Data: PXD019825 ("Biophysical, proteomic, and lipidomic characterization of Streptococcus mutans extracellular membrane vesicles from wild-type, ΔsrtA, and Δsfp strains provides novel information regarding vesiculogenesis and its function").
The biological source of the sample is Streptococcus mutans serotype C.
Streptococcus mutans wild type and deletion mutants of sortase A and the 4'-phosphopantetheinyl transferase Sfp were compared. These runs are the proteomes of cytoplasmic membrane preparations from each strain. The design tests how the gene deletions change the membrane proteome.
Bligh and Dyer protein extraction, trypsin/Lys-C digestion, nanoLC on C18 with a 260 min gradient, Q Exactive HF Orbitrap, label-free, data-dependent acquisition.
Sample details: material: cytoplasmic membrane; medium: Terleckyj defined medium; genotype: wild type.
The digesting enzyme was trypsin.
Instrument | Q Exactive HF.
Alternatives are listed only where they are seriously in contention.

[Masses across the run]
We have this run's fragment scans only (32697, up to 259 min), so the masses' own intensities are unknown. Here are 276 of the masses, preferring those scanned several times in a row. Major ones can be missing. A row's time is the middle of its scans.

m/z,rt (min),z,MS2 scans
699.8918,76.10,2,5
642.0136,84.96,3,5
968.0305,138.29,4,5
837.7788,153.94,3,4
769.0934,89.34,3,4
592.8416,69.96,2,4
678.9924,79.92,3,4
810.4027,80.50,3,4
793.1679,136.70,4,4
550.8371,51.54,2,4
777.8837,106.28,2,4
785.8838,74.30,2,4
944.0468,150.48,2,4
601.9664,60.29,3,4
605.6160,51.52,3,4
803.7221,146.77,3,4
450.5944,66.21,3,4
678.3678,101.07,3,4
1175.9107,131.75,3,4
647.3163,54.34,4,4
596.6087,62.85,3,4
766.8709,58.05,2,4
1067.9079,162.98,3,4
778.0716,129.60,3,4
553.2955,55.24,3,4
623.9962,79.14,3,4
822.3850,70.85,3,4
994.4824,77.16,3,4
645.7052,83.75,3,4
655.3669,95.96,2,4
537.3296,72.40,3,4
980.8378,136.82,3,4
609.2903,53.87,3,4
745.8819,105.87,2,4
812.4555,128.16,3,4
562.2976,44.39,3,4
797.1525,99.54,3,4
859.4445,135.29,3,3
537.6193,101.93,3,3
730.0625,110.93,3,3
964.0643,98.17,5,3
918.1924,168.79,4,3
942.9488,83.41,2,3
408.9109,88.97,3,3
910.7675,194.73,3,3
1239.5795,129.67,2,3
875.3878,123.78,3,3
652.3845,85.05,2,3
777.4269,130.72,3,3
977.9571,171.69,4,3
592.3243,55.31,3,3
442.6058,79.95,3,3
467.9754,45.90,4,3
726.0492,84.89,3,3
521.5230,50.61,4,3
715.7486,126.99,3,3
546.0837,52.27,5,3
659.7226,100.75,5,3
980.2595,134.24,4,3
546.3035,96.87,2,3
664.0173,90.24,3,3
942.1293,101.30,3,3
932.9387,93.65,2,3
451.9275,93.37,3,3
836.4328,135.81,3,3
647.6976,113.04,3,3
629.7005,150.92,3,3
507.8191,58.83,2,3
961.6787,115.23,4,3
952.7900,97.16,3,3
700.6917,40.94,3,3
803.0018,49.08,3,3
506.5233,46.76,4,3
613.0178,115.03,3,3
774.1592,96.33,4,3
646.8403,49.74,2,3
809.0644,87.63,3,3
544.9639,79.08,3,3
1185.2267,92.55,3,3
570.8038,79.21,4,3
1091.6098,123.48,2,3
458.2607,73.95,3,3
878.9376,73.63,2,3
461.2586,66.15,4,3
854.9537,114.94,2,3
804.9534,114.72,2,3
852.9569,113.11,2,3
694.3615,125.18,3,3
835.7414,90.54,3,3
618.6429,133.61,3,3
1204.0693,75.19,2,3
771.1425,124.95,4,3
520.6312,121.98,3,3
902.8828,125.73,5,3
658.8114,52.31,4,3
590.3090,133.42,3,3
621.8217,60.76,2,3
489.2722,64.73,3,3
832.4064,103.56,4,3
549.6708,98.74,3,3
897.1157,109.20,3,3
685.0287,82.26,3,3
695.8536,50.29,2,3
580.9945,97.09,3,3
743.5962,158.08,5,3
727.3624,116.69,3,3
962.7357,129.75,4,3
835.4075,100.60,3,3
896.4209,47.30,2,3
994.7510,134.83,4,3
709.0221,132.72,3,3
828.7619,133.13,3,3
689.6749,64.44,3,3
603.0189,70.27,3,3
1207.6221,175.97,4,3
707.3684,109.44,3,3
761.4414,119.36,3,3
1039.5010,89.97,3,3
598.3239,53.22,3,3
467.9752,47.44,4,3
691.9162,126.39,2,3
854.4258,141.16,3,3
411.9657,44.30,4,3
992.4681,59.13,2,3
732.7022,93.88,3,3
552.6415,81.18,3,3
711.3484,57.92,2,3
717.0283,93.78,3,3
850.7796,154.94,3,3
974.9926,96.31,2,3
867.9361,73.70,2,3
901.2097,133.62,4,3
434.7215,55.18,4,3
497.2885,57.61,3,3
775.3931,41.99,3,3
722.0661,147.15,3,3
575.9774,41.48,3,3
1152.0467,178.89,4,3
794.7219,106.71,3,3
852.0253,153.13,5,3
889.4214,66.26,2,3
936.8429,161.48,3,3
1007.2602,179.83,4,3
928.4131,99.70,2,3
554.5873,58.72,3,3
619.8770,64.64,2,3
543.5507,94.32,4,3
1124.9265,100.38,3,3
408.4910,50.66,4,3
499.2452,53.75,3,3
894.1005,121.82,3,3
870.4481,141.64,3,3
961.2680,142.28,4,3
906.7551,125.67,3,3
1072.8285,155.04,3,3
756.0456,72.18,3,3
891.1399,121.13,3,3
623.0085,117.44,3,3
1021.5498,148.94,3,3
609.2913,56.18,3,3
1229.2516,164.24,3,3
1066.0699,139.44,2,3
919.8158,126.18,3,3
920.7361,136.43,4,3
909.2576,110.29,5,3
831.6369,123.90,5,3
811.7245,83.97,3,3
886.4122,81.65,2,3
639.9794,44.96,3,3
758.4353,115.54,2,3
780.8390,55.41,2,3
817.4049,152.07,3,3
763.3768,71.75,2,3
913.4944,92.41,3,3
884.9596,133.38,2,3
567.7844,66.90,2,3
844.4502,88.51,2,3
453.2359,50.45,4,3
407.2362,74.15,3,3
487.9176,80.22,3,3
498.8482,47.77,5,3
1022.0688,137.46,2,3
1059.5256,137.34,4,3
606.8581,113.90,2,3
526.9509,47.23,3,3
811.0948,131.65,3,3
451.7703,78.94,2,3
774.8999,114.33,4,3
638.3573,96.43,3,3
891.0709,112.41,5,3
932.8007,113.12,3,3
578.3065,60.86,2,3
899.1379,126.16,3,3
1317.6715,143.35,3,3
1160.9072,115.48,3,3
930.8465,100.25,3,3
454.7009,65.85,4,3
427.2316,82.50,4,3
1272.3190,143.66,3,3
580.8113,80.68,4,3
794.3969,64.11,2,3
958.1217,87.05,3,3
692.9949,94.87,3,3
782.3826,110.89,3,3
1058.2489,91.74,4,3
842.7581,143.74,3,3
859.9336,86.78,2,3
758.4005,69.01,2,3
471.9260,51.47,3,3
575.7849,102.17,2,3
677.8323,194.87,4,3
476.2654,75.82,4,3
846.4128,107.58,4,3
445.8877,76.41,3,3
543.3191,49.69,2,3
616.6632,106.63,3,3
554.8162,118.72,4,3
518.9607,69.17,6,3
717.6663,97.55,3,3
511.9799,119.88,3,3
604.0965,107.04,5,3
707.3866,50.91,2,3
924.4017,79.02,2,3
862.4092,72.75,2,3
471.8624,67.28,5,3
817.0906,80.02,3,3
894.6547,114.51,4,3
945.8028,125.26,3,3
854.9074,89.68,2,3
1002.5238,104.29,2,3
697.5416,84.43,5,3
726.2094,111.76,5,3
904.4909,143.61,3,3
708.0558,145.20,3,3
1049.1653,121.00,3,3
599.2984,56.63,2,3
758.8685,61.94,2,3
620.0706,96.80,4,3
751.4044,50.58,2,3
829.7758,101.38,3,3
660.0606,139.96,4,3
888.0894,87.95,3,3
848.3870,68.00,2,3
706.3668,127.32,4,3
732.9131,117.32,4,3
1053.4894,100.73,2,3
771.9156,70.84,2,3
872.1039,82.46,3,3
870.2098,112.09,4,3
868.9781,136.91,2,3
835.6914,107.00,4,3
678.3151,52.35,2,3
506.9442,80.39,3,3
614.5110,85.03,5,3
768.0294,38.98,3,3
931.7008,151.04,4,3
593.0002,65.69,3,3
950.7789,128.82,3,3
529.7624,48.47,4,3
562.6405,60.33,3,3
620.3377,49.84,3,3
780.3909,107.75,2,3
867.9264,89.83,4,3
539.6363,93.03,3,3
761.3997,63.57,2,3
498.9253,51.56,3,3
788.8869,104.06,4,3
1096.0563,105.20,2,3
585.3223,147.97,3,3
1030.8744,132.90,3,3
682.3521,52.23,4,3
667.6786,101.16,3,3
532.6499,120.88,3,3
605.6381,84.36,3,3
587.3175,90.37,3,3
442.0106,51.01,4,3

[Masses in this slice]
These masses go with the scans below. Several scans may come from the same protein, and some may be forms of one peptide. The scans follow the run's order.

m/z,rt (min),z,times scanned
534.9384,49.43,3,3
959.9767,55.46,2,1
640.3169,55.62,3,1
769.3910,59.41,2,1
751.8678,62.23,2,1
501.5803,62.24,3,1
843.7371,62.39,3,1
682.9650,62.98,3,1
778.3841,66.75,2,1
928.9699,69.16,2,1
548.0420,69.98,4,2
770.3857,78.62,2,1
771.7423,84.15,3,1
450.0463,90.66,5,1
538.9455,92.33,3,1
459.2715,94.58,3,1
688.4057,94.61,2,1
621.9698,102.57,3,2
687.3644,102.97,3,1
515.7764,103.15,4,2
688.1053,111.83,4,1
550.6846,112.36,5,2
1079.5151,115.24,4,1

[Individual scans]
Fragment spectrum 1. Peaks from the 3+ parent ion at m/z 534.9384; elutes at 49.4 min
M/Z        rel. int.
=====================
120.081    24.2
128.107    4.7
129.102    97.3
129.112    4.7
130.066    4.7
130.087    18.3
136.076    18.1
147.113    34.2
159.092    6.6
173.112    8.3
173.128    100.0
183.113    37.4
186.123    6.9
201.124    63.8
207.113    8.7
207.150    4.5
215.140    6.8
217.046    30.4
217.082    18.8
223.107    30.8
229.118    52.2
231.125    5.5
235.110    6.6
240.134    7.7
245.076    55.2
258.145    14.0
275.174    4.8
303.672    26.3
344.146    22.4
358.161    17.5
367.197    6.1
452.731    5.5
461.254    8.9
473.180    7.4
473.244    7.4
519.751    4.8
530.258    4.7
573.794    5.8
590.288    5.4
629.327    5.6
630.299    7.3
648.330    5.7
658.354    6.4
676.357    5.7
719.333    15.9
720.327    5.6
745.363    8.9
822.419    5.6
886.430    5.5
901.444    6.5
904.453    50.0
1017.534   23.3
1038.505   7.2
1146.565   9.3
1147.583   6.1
Peptide: LDEVEIGKEEWQK
Est. probability: 0.99
From: DNA topoisomerase 1 (topA, Q8DUD3)
Identified fragments: y1 +K at 147.113; y2 +Q at 275.174; y3 +W at 461.254; y3(2+) at 231.125; y4 +E at 590.288; y5 +E at 719.333; y7 +GK at 904.453; y7(2+) at 452.731; y8 +I at 1017.534; y9 +E at 1146.565; y9(2+) at 573.794; y12(2+) +DEV at 745.363; b2 +LD at 229.118; b3 +E at 358.161; y1-H2O at 129.102; y1-NH3 at 130.087; y2-NH3 at 258.145; y7-H2O at 886.430; b12-NH3(2+) at 720.327; a2 at 201.124; int(DEV) at 344.146; Imm-W at 159.092

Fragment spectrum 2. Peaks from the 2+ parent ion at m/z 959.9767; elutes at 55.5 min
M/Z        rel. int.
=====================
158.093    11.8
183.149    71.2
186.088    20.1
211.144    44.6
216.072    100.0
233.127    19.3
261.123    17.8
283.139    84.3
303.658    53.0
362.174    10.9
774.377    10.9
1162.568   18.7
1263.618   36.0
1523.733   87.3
Peptide: NAPLPYTTSSLQQDAANK
Est. probability: 0.90
From: DNA topoisomerase 1 (topA, Q8DUD3)
Identified fragments: y7 at 774.377; y11 at 1162.568; y12 +T at 1263.618; y14 +PY at 1523.733; b2 +NA at 186.088; b3 +P at 283.139; a2 at 158.093; int(PL-CO) at 183.149; int(PL) at 211.144; int(PY-CO) at 233.127; int(PY) at 261.123

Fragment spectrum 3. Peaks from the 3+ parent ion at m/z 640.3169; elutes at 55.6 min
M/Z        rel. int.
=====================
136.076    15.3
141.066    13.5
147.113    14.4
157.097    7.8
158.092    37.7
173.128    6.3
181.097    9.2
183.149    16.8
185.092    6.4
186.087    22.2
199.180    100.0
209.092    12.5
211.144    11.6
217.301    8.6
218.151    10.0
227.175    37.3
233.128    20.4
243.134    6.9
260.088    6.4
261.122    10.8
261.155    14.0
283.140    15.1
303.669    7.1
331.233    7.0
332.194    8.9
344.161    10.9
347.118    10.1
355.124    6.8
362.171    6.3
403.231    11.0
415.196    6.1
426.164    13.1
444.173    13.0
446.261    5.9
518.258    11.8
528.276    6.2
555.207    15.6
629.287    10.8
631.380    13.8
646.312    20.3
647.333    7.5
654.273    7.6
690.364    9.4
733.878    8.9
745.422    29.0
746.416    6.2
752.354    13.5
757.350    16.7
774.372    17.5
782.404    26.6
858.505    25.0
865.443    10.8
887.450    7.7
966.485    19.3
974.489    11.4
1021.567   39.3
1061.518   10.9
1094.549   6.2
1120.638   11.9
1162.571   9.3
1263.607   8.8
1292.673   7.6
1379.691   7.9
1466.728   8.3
The same neutral mass as scan 2, at another charge and at about the same time. Recurring here: scan 2's b2, b3, y7, y11 and y12.
Peptide: NAPLPYTTSSLQQDAANK
Est. probability: 0.90
From: DNA topoisomerase 1 (topA, Q8DUD3)
Identified fragments: y1 +K at 147.113; y2 +N at 261.155; y3 +A at 332.194; y4 +A at 403.231; y5 +D at 518.258; y6 +Q at 646.312; y7 +Q at 774.372; y8 +L at 887.450; y9 +S at 974.489; y10 +S at 1061.518; y11 +T at 1162.571; y12 +T at 1263.607; b2 +NA at 186.087; b3 +P at 283.140; y6-NH3 at 629.287; y7-NH3 at 757.350; a2 at 158.092; int(PYT-H2O) at 344.161; int(PYT) at 362.171; Imm-Y at 136.076
Probably co-isolated: LIEPSSGDVYINGKDIAK (3+, m/z 640.34): y2 at 218.151; b2 at 227.175; y3 at 331.233; y4 at 446.261; y6 at 631.380; y7 at 745.422; y8 at 858.505; y9 at 1021.567; y10 at 1120.638

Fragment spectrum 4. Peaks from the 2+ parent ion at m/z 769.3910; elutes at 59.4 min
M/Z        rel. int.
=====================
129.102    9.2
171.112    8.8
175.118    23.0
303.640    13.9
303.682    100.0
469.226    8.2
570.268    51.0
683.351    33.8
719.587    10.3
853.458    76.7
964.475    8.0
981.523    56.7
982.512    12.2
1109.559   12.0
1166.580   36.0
Peptide: LGSNGQQGLITYMR
Est. probability: 0.99
From: DNA topoisomerase 1 (topA, Q8DUD3)
Identified fragments: y1 +R at 175.118; y3 +YM at 469.226; y4 +T at 570.268; y5 +I at 683.351; y7 +GL at 853.458; y8 +Q at 981.523; y9 +Q at 1109.559; y10 +G at 1166.580; b2 +LG at 171.112; y8-NH3 at 964.475

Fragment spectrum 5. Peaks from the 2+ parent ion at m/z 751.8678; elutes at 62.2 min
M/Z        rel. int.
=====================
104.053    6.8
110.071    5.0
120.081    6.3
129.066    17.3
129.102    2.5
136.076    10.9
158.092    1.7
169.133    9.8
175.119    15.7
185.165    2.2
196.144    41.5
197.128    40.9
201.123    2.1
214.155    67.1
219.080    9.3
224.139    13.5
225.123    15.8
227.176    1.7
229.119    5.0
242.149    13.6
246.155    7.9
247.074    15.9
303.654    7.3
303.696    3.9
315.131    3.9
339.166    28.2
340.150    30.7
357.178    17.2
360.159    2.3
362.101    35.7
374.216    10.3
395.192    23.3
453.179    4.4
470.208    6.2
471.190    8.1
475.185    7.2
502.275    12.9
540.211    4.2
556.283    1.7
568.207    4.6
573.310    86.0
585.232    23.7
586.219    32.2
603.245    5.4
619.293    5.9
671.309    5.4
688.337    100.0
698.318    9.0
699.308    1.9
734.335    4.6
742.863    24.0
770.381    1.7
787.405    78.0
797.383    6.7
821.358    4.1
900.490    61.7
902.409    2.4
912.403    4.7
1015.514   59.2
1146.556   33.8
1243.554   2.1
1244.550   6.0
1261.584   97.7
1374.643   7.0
Peptide: QIDMDLVDAQQAR
Est. probability: 0.99
From: DNA topoisomerase 1 (topA, Q8DUD3)
Identified fragments: y1 +R at 175.119; y2 +A at 246.155; y3 +Q at 374.216; y4 +Q at 502.275; y5 +A at 573.310; y6 +D at 688.337; y7 +V at 787.405; y8 +L at 900.490; y9 +D at 1015.514; y10 +M at 1146.556; y11 +D at 1261.584; b2 +QI at 242.149; b3 +D at 357.178; b5 +MD at 603.245; y1-NH3 at 158.092; y5-NH3 at 556.283; y6-NH3 at 671.309; y7-NH3 at 770.381; y11-NH3 at 1244.550; b2-H2O at 224.139; b2-NH3 at 225.123; b3-H2O at 339.166; b3-NH3 at 340.150; b4-H2O at 470.208; b4-NH3 at 471.190; b5-H2O at 585.232; b5-NH3 at 586.219; b6-H2O at 698.318; b6-NH3 at 699.308; b7-H2O at 797.383; b8-H2O at 912.403; a2 at 214.155; precursor-H2O(2+) at 742.863; int(ID-CO) at 201.123; int(DM-CO) at 219.080; int(ID) at 229.119; int(DM) at 247.074; int(DAQ) at 315.131; int(IDM) at 360.159; int(DMD) at 362.101; int(IDMD) at 475.185; Imm-M at 104.053

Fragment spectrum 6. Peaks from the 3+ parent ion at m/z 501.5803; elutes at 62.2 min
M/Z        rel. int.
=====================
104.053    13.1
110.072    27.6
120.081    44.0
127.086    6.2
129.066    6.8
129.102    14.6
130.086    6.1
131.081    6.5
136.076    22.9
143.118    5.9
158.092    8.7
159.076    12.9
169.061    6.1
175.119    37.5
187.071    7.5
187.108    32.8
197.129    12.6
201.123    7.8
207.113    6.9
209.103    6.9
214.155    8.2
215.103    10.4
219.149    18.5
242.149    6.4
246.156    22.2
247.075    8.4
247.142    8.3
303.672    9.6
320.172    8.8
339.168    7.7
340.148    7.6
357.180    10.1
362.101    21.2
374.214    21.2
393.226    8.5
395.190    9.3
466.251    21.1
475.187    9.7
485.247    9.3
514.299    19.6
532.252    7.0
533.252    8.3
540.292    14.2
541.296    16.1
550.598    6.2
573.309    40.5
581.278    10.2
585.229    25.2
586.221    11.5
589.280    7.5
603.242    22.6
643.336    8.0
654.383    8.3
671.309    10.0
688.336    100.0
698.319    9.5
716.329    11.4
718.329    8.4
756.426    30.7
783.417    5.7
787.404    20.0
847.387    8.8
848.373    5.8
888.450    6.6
Same neutral mass as scan 5, at another charge and at about the same time. The peaks in common include scan 5's b3, b5, y1, y2, y3, y5, y6 and y7.
Peptide: QIDMDLVDAQQAR
Est. probability: 0.99
From: DNA topoisomerase 1 (topA, Q8DUD3)
Identified fragments: y1 +R at 175.119; y2 +A at 246.156; y3 +Q at 374.214; y5 +AQ at 573.309; y6 +D at 688.336; y7 +V at 787.404; b2 +QI at 242.149; b3 +D at 357.180; b5 +MD at 603.242; b6 +L at 716.329; y1-NH3 at 158.092; y4-NH3 at 485.247; y6-NH3 at 671.309; b3-H2O at 339.168; b3-NH3 at 340.148; b5-H2O at 585.229; b5-NH3 at 586.221; b6-H2O at 698.319; a2 at 214.155; int(DA-CO) at 159.076; int(DA) at 187.071; int(VD-CO) at 187.108; int(VD) at 215.103; int(DM) at 247.075; int(DMD) at 362.101; int(IDMD) at 475.187; Imm-M at 104.053

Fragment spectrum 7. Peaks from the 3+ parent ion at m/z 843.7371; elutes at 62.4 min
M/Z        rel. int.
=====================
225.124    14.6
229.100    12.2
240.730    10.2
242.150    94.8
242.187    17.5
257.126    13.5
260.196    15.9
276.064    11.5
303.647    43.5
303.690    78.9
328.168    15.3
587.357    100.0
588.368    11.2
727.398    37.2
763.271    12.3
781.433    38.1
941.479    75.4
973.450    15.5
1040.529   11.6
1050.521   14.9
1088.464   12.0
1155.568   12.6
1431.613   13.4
Peptide: IQIKDEPAGFDC(+57.02)DVC(+57.02)GHPMVIK
Est. probability: 0.90
From: DNA topoisomerase 1 (topA, Q8DUD3)
Identified fragments: y2 +IK at 260.196; y5 +PMV at 587.357; y7 +GH at 781.433; y8 +C(+57.02) at 941.479; y9 +V at 1040.529; y10 +D at 1155.568; b2 +IQ at 242.150; b6 at 727.398; y2-H2O at 242.187; b2-NH3 at 225.124; int(PM) at 229.100; int(DC(+57.02)) at 276.064; int(PMV) at 328.168

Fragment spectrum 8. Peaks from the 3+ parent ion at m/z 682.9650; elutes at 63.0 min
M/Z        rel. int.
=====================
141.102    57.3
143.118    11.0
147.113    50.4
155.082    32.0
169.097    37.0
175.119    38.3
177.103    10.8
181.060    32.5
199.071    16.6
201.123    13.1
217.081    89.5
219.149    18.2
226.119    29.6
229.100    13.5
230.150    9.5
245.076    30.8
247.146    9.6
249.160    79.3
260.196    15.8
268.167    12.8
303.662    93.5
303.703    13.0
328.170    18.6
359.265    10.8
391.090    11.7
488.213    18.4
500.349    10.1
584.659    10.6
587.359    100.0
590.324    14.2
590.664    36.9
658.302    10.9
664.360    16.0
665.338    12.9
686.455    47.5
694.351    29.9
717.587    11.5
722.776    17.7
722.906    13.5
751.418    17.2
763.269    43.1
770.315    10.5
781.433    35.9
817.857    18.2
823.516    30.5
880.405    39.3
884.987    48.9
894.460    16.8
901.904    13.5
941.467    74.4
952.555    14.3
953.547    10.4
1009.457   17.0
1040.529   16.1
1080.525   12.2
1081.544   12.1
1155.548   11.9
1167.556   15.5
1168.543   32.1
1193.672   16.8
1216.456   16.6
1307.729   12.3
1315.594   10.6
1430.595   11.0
Compared with scan 7, this peptide measures about 482.32 Da lighter. Shared peaks include scan 7's y2, y5, y7, y8 and y9. Moved by the same mass: scan 7's b6 to 245.076 (b2 here).
Peptide: DEPAGFDC(+57.02)DVC(+57.02)GHPMVIK
Est. probability: 0.99
From: DNA topoisomerase 1 (topA, Q8DUD3)
Identified fragments: y1 +K at 147.113; y2 +I at 260.196; y3 +V at 359.265; y5 +PM at 587.359; y7 +GH at 781.433; y8 +C(+57.02) at 941.467; y9 +V at 1040.529; y11 +C(+57.02)D at 1315.594; y11(2+) at 658.302; y14(2+) +GFD at 817.857; y16(2+) +PA at 901.904; b2 +DE at 245.076; a2 at 217.081; int(PAG) at 226.119; int(PMV) at 328.170; int(DC(+57.02)D) at 391.090; int(PAGFD) at 488.213

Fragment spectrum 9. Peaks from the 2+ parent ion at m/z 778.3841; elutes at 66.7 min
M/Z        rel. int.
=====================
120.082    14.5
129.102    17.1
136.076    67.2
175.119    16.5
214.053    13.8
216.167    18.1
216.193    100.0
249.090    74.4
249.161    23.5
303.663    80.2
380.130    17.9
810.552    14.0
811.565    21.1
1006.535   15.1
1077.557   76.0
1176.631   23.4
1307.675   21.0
Peptide: TM(+15.99)MVAQQLYEGIR
Est. probability: 0.90
From: DNA topoisomerase 1 (topA, Q8DUD3)
Identified fragments: y1 +R at 175.119; y8 at 1006.535; y9 +A at 1077.557; y10 +V at 1176.631; y11 +M at 1307.675; b2 +TM(+15.99) at 249.090; b3 +M at 380.130; Imm-Y at 136.076

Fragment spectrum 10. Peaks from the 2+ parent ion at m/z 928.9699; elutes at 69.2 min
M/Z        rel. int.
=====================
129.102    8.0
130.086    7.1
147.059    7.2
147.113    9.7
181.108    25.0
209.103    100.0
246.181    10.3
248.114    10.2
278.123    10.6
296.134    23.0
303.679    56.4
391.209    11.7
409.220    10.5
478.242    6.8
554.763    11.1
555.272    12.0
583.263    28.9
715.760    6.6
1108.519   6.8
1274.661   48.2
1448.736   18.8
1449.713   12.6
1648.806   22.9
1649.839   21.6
Peptide: unidentified

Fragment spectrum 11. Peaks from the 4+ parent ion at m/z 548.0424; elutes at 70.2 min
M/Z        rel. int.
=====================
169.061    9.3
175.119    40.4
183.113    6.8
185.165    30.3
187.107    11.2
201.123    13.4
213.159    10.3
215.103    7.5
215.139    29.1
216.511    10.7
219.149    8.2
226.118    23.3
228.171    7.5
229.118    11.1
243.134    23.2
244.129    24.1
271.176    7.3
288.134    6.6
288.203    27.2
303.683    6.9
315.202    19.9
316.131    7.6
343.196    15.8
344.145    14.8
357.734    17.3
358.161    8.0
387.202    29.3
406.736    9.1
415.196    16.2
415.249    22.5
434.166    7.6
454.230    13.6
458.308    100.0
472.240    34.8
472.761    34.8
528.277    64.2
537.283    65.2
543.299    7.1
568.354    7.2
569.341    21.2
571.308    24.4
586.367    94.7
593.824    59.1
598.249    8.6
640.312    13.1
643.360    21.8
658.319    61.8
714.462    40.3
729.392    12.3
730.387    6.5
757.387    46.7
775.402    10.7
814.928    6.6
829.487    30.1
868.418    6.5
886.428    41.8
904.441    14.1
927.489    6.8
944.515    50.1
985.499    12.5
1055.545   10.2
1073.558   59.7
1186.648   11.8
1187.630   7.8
Peptide: no reliable match

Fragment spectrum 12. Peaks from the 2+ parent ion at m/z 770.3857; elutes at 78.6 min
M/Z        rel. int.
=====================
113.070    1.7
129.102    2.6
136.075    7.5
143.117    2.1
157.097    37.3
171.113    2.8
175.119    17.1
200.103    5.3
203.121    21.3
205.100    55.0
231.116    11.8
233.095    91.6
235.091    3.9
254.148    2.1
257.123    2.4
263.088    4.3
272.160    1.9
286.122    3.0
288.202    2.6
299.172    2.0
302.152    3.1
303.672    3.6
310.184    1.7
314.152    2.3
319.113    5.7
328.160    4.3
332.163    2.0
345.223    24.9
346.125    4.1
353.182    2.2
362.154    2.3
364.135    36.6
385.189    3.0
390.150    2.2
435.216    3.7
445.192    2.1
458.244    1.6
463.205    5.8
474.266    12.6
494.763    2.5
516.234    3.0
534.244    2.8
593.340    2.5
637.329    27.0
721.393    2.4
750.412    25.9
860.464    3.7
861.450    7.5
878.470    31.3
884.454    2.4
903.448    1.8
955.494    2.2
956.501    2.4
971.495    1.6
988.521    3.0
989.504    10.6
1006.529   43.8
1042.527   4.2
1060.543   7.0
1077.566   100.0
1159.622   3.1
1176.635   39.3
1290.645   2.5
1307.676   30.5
Compared with scan 9, the neutral mass is about 16.00 Da lighter. The peaks in common include scan 9's y1, y8, y9, y10 and y11. Moved by the same mass: that scan's b2 to 233.095, b3 to 364.135.
Peptide: TMMVAQQLYEGIR
Est. probability: 0.99
From: DNA topoisomerase 1 (topA, Q8DUD3)
Identified fragments: y1 +R at 175.119; y2 +I at 288.202; y3 +G at 345.223; y4 +E at 474.266; y5 +Y at 637.329; y6 +L at 750.412; y7 +Q at 878.470; y8 +Q at 1006.529; y9 +A at 1077.566; y10 +V at 1176.635; y11 +M at 1307.676; b2 +TM at 233.095; b3 +M at 364.135; b4 +V at 463.205; b5 +A at 534.244; b8 +QQL at 903.448; y7-H2O at 860.464; y7-NH3 at 861.450; y8-H2O at 988.521; y8-NH3 at 989.504; y8-H2O(2+) at 494.763; y9-NH3 at 1060.543; y11-NH3 at 1290.645; b3-H2O at 346.125; b4-H2O at 445.192; b5-H2O at 516.234; a2 at 205.100; int(VA-CO) at 143.117; int(VA) at 171.113; int(AQ) at 200.103; int(MV-CO) at 203.121; int(MV) at 231.116; int(MM-CO) at 235.091; int(QQ) at 257.123; int(MM) at 263.088; int(VAQ) at 299.172; int(MVA) at 302.152; int(AQQ) at 328.160; int(MMV) at 362.154; Imm-Y at 136.075

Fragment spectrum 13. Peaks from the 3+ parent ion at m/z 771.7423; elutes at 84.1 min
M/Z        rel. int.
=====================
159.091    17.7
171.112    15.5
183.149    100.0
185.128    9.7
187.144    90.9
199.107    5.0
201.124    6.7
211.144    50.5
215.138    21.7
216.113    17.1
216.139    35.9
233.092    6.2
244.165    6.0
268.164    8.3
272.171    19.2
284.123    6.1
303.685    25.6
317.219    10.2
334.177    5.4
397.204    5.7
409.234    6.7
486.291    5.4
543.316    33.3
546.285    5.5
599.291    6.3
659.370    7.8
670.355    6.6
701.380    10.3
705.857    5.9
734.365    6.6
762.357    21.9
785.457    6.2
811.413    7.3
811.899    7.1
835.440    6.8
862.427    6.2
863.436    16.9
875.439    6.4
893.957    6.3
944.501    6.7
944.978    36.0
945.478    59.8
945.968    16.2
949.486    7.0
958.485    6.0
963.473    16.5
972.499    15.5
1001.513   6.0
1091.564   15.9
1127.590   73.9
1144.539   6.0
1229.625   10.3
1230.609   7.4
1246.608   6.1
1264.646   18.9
Peptide: TLPIYGLQYHPESIGTPEGLK
Est. probability: 0.99
From: Aminodeoxychorismate/anthranilate synthase component II (IGS65_005265, A0AAX1K0T0)
Identified fragments: y3 +GLK at 317.219; y5 +PE at 543.316; y7 +GT at 701.380; y11 at 1127.590; y12 +H at 1264.646; y16(2+) at 863.436; y17(2+) +Y at 944.978; y18(2+) +I at 1001.513; b2 +TL at 215.138; b15(2+) at 835.440; y13-NH3(2+) at 705.857; a2 at 187.144; int(PEG) at 284.123; int(IYG) at 334.177; int(PEGL) at 397.204; y17(2+) 13C at 945.478

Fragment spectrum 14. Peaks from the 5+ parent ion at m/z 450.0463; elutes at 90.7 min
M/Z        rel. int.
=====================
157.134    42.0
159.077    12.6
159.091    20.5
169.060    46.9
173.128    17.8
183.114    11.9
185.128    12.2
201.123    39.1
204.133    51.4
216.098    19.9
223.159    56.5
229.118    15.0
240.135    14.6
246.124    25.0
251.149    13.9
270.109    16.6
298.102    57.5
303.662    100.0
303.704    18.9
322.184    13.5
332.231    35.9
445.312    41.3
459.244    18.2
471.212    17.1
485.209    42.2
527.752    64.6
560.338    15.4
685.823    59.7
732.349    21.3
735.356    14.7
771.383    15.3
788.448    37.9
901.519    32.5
Peptide: EGEAISWHLAHILDLDLKGK as its M+1 isotope
Est. probability: 0.90
From: DNA topoisomerase 1 (topA, Q8DUD3)
Identified fragments: y2 +GK at 204.133; y3 +K at 332.231; y4 +L at 445.312; y4(2+) at 223.159; y5 +D at 560.338; y7 +DL at 788.448; b2-H2O at 169.060; b3-H2O at 298.102; a2 at 159.077; int(HLA) at 322.184; int(HLAH) at 459.244; Imm-W at 159.091

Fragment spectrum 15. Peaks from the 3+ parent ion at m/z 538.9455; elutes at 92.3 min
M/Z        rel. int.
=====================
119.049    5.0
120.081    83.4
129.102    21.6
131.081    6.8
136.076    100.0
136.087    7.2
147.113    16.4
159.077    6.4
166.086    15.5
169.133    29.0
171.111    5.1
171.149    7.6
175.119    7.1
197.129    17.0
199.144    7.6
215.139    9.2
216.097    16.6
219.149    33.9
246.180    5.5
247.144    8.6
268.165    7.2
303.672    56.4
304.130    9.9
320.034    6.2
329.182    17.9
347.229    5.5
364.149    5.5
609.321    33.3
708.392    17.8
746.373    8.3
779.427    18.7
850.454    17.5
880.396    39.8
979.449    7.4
Peptide: FVASQMTAAVFDTVK
Est. probability: 0.99
From: DNA topoisomerase 1 (topA, Q8DUD3)
Identified fragments: y1 +K at 147.113; y2 +V at 246.180; y3 +T at 347.229; y5 +FD at 609.321; y6 +V at 708.392; y7 +A at 779.427; b2 +FV at 247.144; y1-H2O at 129.102; a2 at 219.149; int(MTA) at 304.130; int(FDT) at 364.149; Imm-F at 120.081

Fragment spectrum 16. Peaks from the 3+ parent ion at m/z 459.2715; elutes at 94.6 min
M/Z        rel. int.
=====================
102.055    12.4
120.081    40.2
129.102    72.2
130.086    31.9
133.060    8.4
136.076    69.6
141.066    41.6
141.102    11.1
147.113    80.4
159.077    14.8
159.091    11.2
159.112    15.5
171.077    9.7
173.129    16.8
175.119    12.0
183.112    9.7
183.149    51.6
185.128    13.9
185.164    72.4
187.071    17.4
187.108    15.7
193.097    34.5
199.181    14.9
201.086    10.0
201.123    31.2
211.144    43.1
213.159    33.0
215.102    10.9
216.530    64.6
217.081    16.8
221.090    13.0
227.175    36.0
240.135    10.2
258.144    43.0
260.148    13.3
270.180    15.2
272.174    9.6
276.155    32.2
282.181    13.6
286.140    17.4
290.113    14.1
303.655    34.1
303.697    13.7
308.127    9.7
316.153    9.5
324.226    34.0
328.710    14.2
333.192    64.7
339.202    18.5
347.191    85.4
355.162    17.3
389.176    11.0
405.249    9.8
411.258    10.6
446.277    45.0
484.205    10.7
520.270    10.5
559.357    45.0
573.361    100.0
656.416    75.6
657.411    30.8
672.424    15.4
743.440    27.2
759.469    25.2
Peptide: IVGYSISPILWK
Est. probability: 0.99
From: DNA topoisomerase 1 (topA, Q8DUD3)
Identified fragments: y1 +K at 147.113; y2 +W at 333.192; y3 +L at 446.277; y4 +I at 559.357; y5 +P at 656.416; y5(2+) at 328.710; y6 +S at 743.440; b2 +IV at 213.159; b3 +G at 270.180; b5 +YS at 520.270; y1-H2O at 129.102; y1-NH3 at 130.086; a2 at 185.164; int(PIL) at 324.226; int(ISPI) at 411.258; Imm-Y at 136.076; Imm-W at 159.091

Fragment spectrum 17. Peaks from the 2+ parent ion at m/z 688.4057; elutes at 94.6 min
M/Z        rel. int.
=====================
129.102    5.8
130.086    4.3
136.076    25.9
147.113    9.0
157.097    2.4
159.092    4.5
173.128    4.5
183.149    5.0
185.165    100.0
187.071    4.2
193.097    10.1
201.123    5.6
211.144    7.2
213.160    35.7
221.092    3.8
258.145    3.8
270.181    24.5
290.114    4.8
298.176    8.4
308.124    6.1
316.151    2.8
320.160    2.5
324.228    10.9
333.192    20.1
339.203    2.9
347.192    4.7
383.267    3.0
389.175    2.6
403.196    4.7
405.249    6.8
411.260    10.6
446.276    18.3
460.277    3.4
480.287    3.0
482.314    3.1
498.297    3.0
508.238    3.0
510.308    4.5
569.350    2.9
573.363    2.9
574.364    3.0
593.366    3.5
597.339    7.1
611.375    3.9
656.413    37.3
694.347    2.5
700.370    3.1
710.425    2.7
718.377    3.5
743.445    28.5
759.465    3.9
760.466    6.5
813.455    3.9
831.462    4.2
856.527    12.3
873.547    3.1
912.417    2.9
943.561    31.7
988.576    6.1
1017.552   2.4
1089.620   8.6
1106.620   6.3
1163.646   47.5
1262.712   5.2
Same neutral mass as scan 16, in a different charge state and at about the same time. Shared peaks include that scan's b2, b3, y1, y2, y3, y5 and y6.
Peptide: IVGYSISPILWK
Est. probability: 0.99
From: DNA topoisomerase 1 (topA, Q8DUD3)
Identified fragments: y1 +K at 147.113; y2 +W at 333.192; y3 +L at 446.276; y5 +PI at 656.413; y6 +S at 743.445; y7 +I at 856.527; y8 +S at 943.561; y9 +Y at 1106.620; y10 +G at 1163.646; y11 +V at 1262.712; b2 +IV at 213.160; b3 +G at 270.181; y1-H2O at 129.102; y1-NH3 at 130.086; a2 at 185.165; int(VG) at 157.097; int(SI-CO) at 173.128; int(PI-CO) at 183.149; int(GY-CO) at 193.097; int(SI) at 201.123; int(PI) at 211.144; int(GY) at 221.092; int(GYS-H2O) at 290.114; int(ISP) at 298.176; int(GYS) at 308.124; int(VGY) at 320.160; int(PIL) at 324.228; int(ISPI) at 411.260; int(PILW) at 510.308; Imm-Y at 136.076; Imm-W at 159.092

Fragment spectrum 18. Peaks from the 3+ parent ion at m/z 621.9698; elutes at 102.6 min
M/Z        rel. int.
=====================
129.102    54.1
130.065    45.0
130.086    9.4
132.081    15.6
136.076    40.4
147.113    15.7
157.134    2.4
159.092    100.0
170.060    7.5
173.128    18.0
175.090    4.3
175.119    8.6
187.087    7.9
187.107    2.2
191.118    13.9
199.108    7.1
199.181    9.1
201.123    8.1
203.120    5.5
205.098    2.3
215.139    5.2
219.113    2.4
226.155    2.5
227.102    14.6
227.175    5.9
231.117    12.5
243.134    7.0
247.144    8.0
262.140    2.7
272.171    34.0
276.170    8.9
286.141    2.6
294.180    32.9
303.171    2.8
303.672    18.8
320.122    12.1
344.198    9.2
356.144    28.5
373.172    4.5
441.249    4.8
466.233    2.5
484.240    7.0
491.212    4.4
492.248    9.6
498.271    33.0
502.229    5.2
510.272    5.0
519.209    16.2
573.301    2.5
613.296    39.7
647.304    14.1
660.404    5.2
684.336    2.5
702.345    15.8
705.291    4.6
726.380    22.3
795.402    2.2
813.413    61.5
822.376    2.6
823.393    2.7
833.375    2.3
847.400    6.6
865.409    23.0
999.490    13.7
Peptide: AFKPEEYWSIDGFFK
Est. probability: 0.99
From: DNA topoisomerase 1 (topA, Q8DUD3)
Identified fragments: y1 +K at 147.113; y2 +F at 294.180; y3 +F at 441.249; y4 +G at 498.271; y5 +D at 613.296; y6 +I at 726.380; y7 +S at 813.413; y8 +W at 999.490; y13(2+) at 823.393; b2 +AF at 219.113; b5 +KPE at 573.301; b6 +E at 702.345; b7 +Y at 865.409; y1-H2O at 129.102; y1-NH3 at 130.086; y2-H2O at 276.170; y7-H2O at 795.402; b6-H2O at 684.336; b7-H2O at 847.400; a2 at 191.118; int(SI-CO) at 173.128; int(PE-CO) at 199.108; int(SI) at 201.123; int(GF) at 205.098; int(KP) at 226.155; int(PE) at 227.102; int(IDG) at 286.141; int(DGF) at 320.122; int(PEE) at 356.144; int(SIDG) at 373.172; int(KPEE) at 484.240; int(WSID) at 502.229; int(PEEY) at 519.209; int(PEEYW) at 705.291; Imm-Y at 136.076; Imm-W at 159.092

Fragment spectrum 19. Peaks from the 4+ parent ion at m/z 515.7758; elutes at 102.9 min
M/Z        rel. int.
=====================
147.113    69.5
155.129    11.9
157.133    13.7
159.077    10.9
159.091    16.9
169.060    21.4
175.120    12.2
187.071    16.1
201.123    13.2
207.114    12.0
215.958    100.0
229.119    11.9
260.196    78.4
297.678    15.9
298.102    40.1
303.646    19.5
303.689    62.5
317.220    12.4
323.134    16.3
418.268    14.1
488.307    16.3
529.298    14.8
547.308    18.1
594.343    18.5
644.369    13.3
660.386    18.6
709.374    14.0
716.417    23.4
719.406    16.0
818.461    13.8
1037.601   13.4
Peptide: EGEAISWHLAHILDLDLK
Est. probability: 0.90
From: DNA topoisomerase 1 (topA, Q8DUD3)
Identified fragments: y1 +K at 147.113; y2 +L at 260.196; y4 +LD at 488.307; y6 +LD at 716.417; y9 +AHI at 1037.601; y11(2+) +HL at 644.369; b2 +EG at 187.071; b2-H2O at 169.060; b3-H2O at 298.102; a2 at 159.077; int(IS) at 201.123; int(LD) at 229.119; Imm-W at 159.091

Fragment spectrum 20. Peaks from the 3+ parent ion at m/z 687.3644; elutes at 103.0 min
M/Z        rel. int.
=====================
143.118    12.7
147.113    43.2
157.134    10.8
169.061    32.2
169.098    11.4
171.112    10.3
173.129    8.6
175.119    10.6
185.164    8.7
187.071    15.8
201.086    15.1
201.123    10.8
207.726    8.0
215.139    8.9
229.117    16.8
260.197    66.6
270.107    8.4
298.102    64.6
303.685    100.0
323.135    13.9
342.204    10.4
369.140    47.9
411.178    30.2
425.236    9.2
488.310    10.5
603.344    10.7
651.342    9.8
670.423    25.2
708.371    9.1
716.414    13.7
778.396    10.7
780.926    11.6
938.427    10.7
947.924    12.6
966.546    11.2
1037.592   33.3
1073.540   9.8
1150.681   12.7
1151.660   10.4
The same neutral mass as scan 19, in a different charge state and at about the same time. The peaks in common include scan 19's b2, y1, y2, y4, y6 and y9.
Peptide: EGEAISWHLAHILDLDLK
Est. probability: 0.99
From: DNA topoisomerase 1 (topA, Q8DUD3)
Identified fragments: y1 +K at 147.113; y2 +L at 260.197; y4 +LD at 488.310; y5 +D at 603.344; y6 +L at 716.414; y8 +HI at 966.546; y9 +A at 1037.592; y10 +L at 1150.681; y13(2+) +SWH at 780.926; b2 +EG at 187.071; b2-H2O at 169.061; b3-H2O at 298.102; b4-H2O at 369.140; int(IS-CO) at 173.129; int(EA) at 201.086; int(IS) at 201.123; int(LD) at 229.117; int(ILD) at 342.204; int(SWH) at 411.178

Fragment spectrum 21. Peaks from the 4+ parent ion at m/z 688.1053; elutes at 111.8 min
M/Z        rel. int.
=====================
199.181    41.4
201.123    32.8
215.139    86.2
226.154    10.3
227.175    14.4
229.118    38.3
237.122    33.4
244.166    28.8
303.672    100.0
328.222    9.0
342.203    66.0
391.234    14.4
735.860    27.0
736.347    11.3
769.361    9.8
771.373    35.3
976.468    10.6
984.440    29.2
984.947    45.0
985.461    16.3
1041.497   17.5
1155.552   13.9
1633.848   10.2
Peptide: TLLLDLISDLDHNRPENFHDFPK
Est. probability: 0.90
From: AAA family ATPase (IGS65_001760, A0AAX1K3D5)
Identified fragments: y2 +PK at 244.166; y3 +F at 391.234; y12(2+) at 769.361; y16(2+) at 984.440; b2 +TL at 215.139; b3 +L at 328.222; y2-H2O at 226.154; int(LLD) at 342.203; y16(2+) 13C at 984.947

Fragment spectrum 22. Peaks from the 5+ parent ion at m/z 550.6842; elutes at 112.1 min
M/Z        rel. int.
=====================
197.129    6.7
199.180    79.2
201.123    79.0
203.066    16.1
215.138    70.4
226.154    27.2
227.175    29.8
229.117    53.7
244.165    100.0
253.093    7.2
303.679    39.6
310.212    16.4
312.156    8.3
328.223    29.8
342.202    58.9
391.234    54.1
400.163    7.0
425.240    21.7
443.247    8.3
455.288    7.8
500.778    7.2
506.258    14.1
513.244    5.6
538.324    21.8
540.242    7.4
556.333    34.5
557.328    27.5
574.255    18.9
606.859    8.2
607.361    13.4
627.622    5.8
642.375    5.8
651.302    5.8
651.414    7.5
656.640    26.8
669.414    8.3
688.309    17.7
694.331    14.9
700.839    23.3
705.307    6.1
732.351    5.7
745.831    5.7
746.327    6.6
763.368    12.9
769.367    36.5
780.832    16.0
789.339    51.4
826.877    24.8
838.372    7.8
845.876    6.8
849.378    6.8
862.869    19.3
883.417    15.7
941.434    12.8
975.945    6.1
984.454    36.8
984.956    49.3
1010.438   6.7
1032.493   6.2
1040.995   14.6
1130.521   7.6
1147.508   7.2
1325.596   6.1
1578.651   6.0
The same neutral mass as scan 21, at another charge and at about the same time. The peaks in common include that scan's b2, b3, y2, y3, y12(2+) and y16(2+).
Peptide: TLLLDLISDLDHNRPENFHDFPK
Est. probability: 0.98
From: AAA family ATPase (IGS65_001760, A0AAX1K3D5)
Identified fragments: y2 +PK at 244.165; y3 +F at 391.234; y4 +D at 506.258; y9 at 1130.521; y11(2+) +NR at 700.839; y12(2+) +H at 769.367; y12(3+) at 513.244; y13(2+) +D at 826.877; y14(2+) +L at 883.417; y15(3+) +D at 627.622; y16(2+) +S at 984.454; y16(3+) at 656.640; y17(2+) +I at 1040.995; y17(3+) at 694.331; b2 +TL at 215.138; b3 +L at 328.223; b5 +LD at 556.333; b6 +L at 669.414; y2-H2O at 226.154; y16-NH3(2+) at 975.945; y17-NH3(2+) at 1032.493; b2-H2O at 197.129; b3-H2O at 310.212; b5-H2O at 538.324; b6-H2O at 651.414; int(LL-CO) at 199.180; int(IS) at 201.123; int(SD) at 203.066; int(LL) at 227.175; int(LD) at 229.117; int(DH) at 253.093; int(LLD) at 342.202; int(FHD) at 400.163; int(LLLD) at 455.288; y16(2+) 13C at 984.956

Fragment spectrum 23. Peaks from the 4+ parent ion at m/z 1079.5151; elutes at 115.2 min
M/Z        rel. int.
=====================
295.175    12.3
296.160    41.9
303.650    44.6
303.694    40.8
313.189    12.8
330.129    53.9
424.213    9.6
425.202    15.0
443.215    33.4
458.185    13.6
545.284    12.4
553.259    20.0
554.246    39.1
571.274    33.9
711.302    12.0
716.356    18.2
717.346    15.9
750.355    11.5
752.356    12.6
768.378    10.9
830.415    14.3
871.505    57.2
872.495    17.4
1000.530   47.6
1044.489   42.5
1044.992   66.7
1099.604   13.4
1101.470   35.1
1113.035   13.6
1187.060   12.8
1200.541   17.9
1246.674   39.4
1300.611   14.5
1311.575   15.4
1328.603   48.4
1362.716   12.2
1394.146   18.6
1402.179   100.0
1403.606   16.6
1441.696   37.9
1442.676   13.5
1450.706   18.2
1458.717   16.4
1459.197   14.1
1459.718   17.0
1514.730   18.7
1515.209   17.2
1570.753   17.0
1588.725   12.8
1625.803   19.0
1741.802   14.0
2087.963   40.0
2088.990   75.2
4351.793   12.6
Peptide: no reliable match

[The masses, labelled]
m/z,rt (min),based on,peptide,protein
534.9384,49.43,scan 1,LDEVEIGKEEWQK,topA
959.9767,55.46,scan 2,NAPLPYTTSSLQQDAANK,topA
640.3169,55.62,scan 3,NAPLPYTTSSLQQDAANK,topA
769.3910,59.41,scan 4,LGSNGQQGLITYMR,topA
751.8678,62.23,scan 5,QIDMDLVDAQQAR,topA
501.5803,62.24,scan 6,QIDMDLVDAQQAR,topA
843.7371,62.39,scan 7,IQIKDEPAGFDC(+57.02)DVC(+57.02)GHPMVIK,topA
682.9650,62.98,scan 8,DEPAGFDC(+57.02)DVC(+57.02)GHPMVIK,topA
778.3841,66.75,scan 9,TM(+15.99)MVAQQLYEGIR,topA
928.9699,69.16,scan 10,unknown,-
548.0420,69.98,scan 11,unknown,-
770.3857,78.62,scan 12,TMMVAQQLYEGIR,topA
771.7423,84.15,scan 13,TLPIYGLQYHPESIGTPEGLK,Aminodeoxychorismate/anthranilate synthase component II (A0AAX1K0T0)
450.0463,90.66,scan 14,EGEAISWHLAHILDLDLKGK as its M+1 isotope,topA
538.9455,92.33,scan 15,FVASQMTAAVFDTVK,topA
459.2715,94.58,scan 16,IVGYSISPILWK,topA
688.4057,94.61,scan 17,IVGYSISPILWK,topA
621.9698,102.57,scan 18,AFKPEEYWSIDGFFK,topA
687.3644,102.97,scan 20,EGEAISWHLAHILDLDLK,topA
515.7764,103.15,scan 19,EGEAISWHLAHILDLDLK,topA
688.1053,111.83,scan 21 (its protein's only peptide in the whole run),TLLLDLISDLDHNRPENFHDFPK,AAA family ATPase (A0AAX1K3D5) (rests on one peptide)
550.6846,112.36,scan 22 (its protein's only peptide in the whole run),TLLLDLISDLDHNRPENFHDFPK,AAA family ATPase (A0AAX1K3D5) (rests on one peptide)
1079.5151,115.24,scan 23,unknown,-

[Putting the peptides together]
- Scans 1, 2, 3, 4, 5, 6, 7, 8, 9, 12, 14, 15, 16, 17, 18, 19 and 20: 12 peptides of DNA topoisomerase 1 (topA, Q8DUD3). These scans cover residues 104-123, 145-157, 163-174, 202-216, 267-284, 292-318, 395-409, 544-556 and 579-600 of its 705 residues.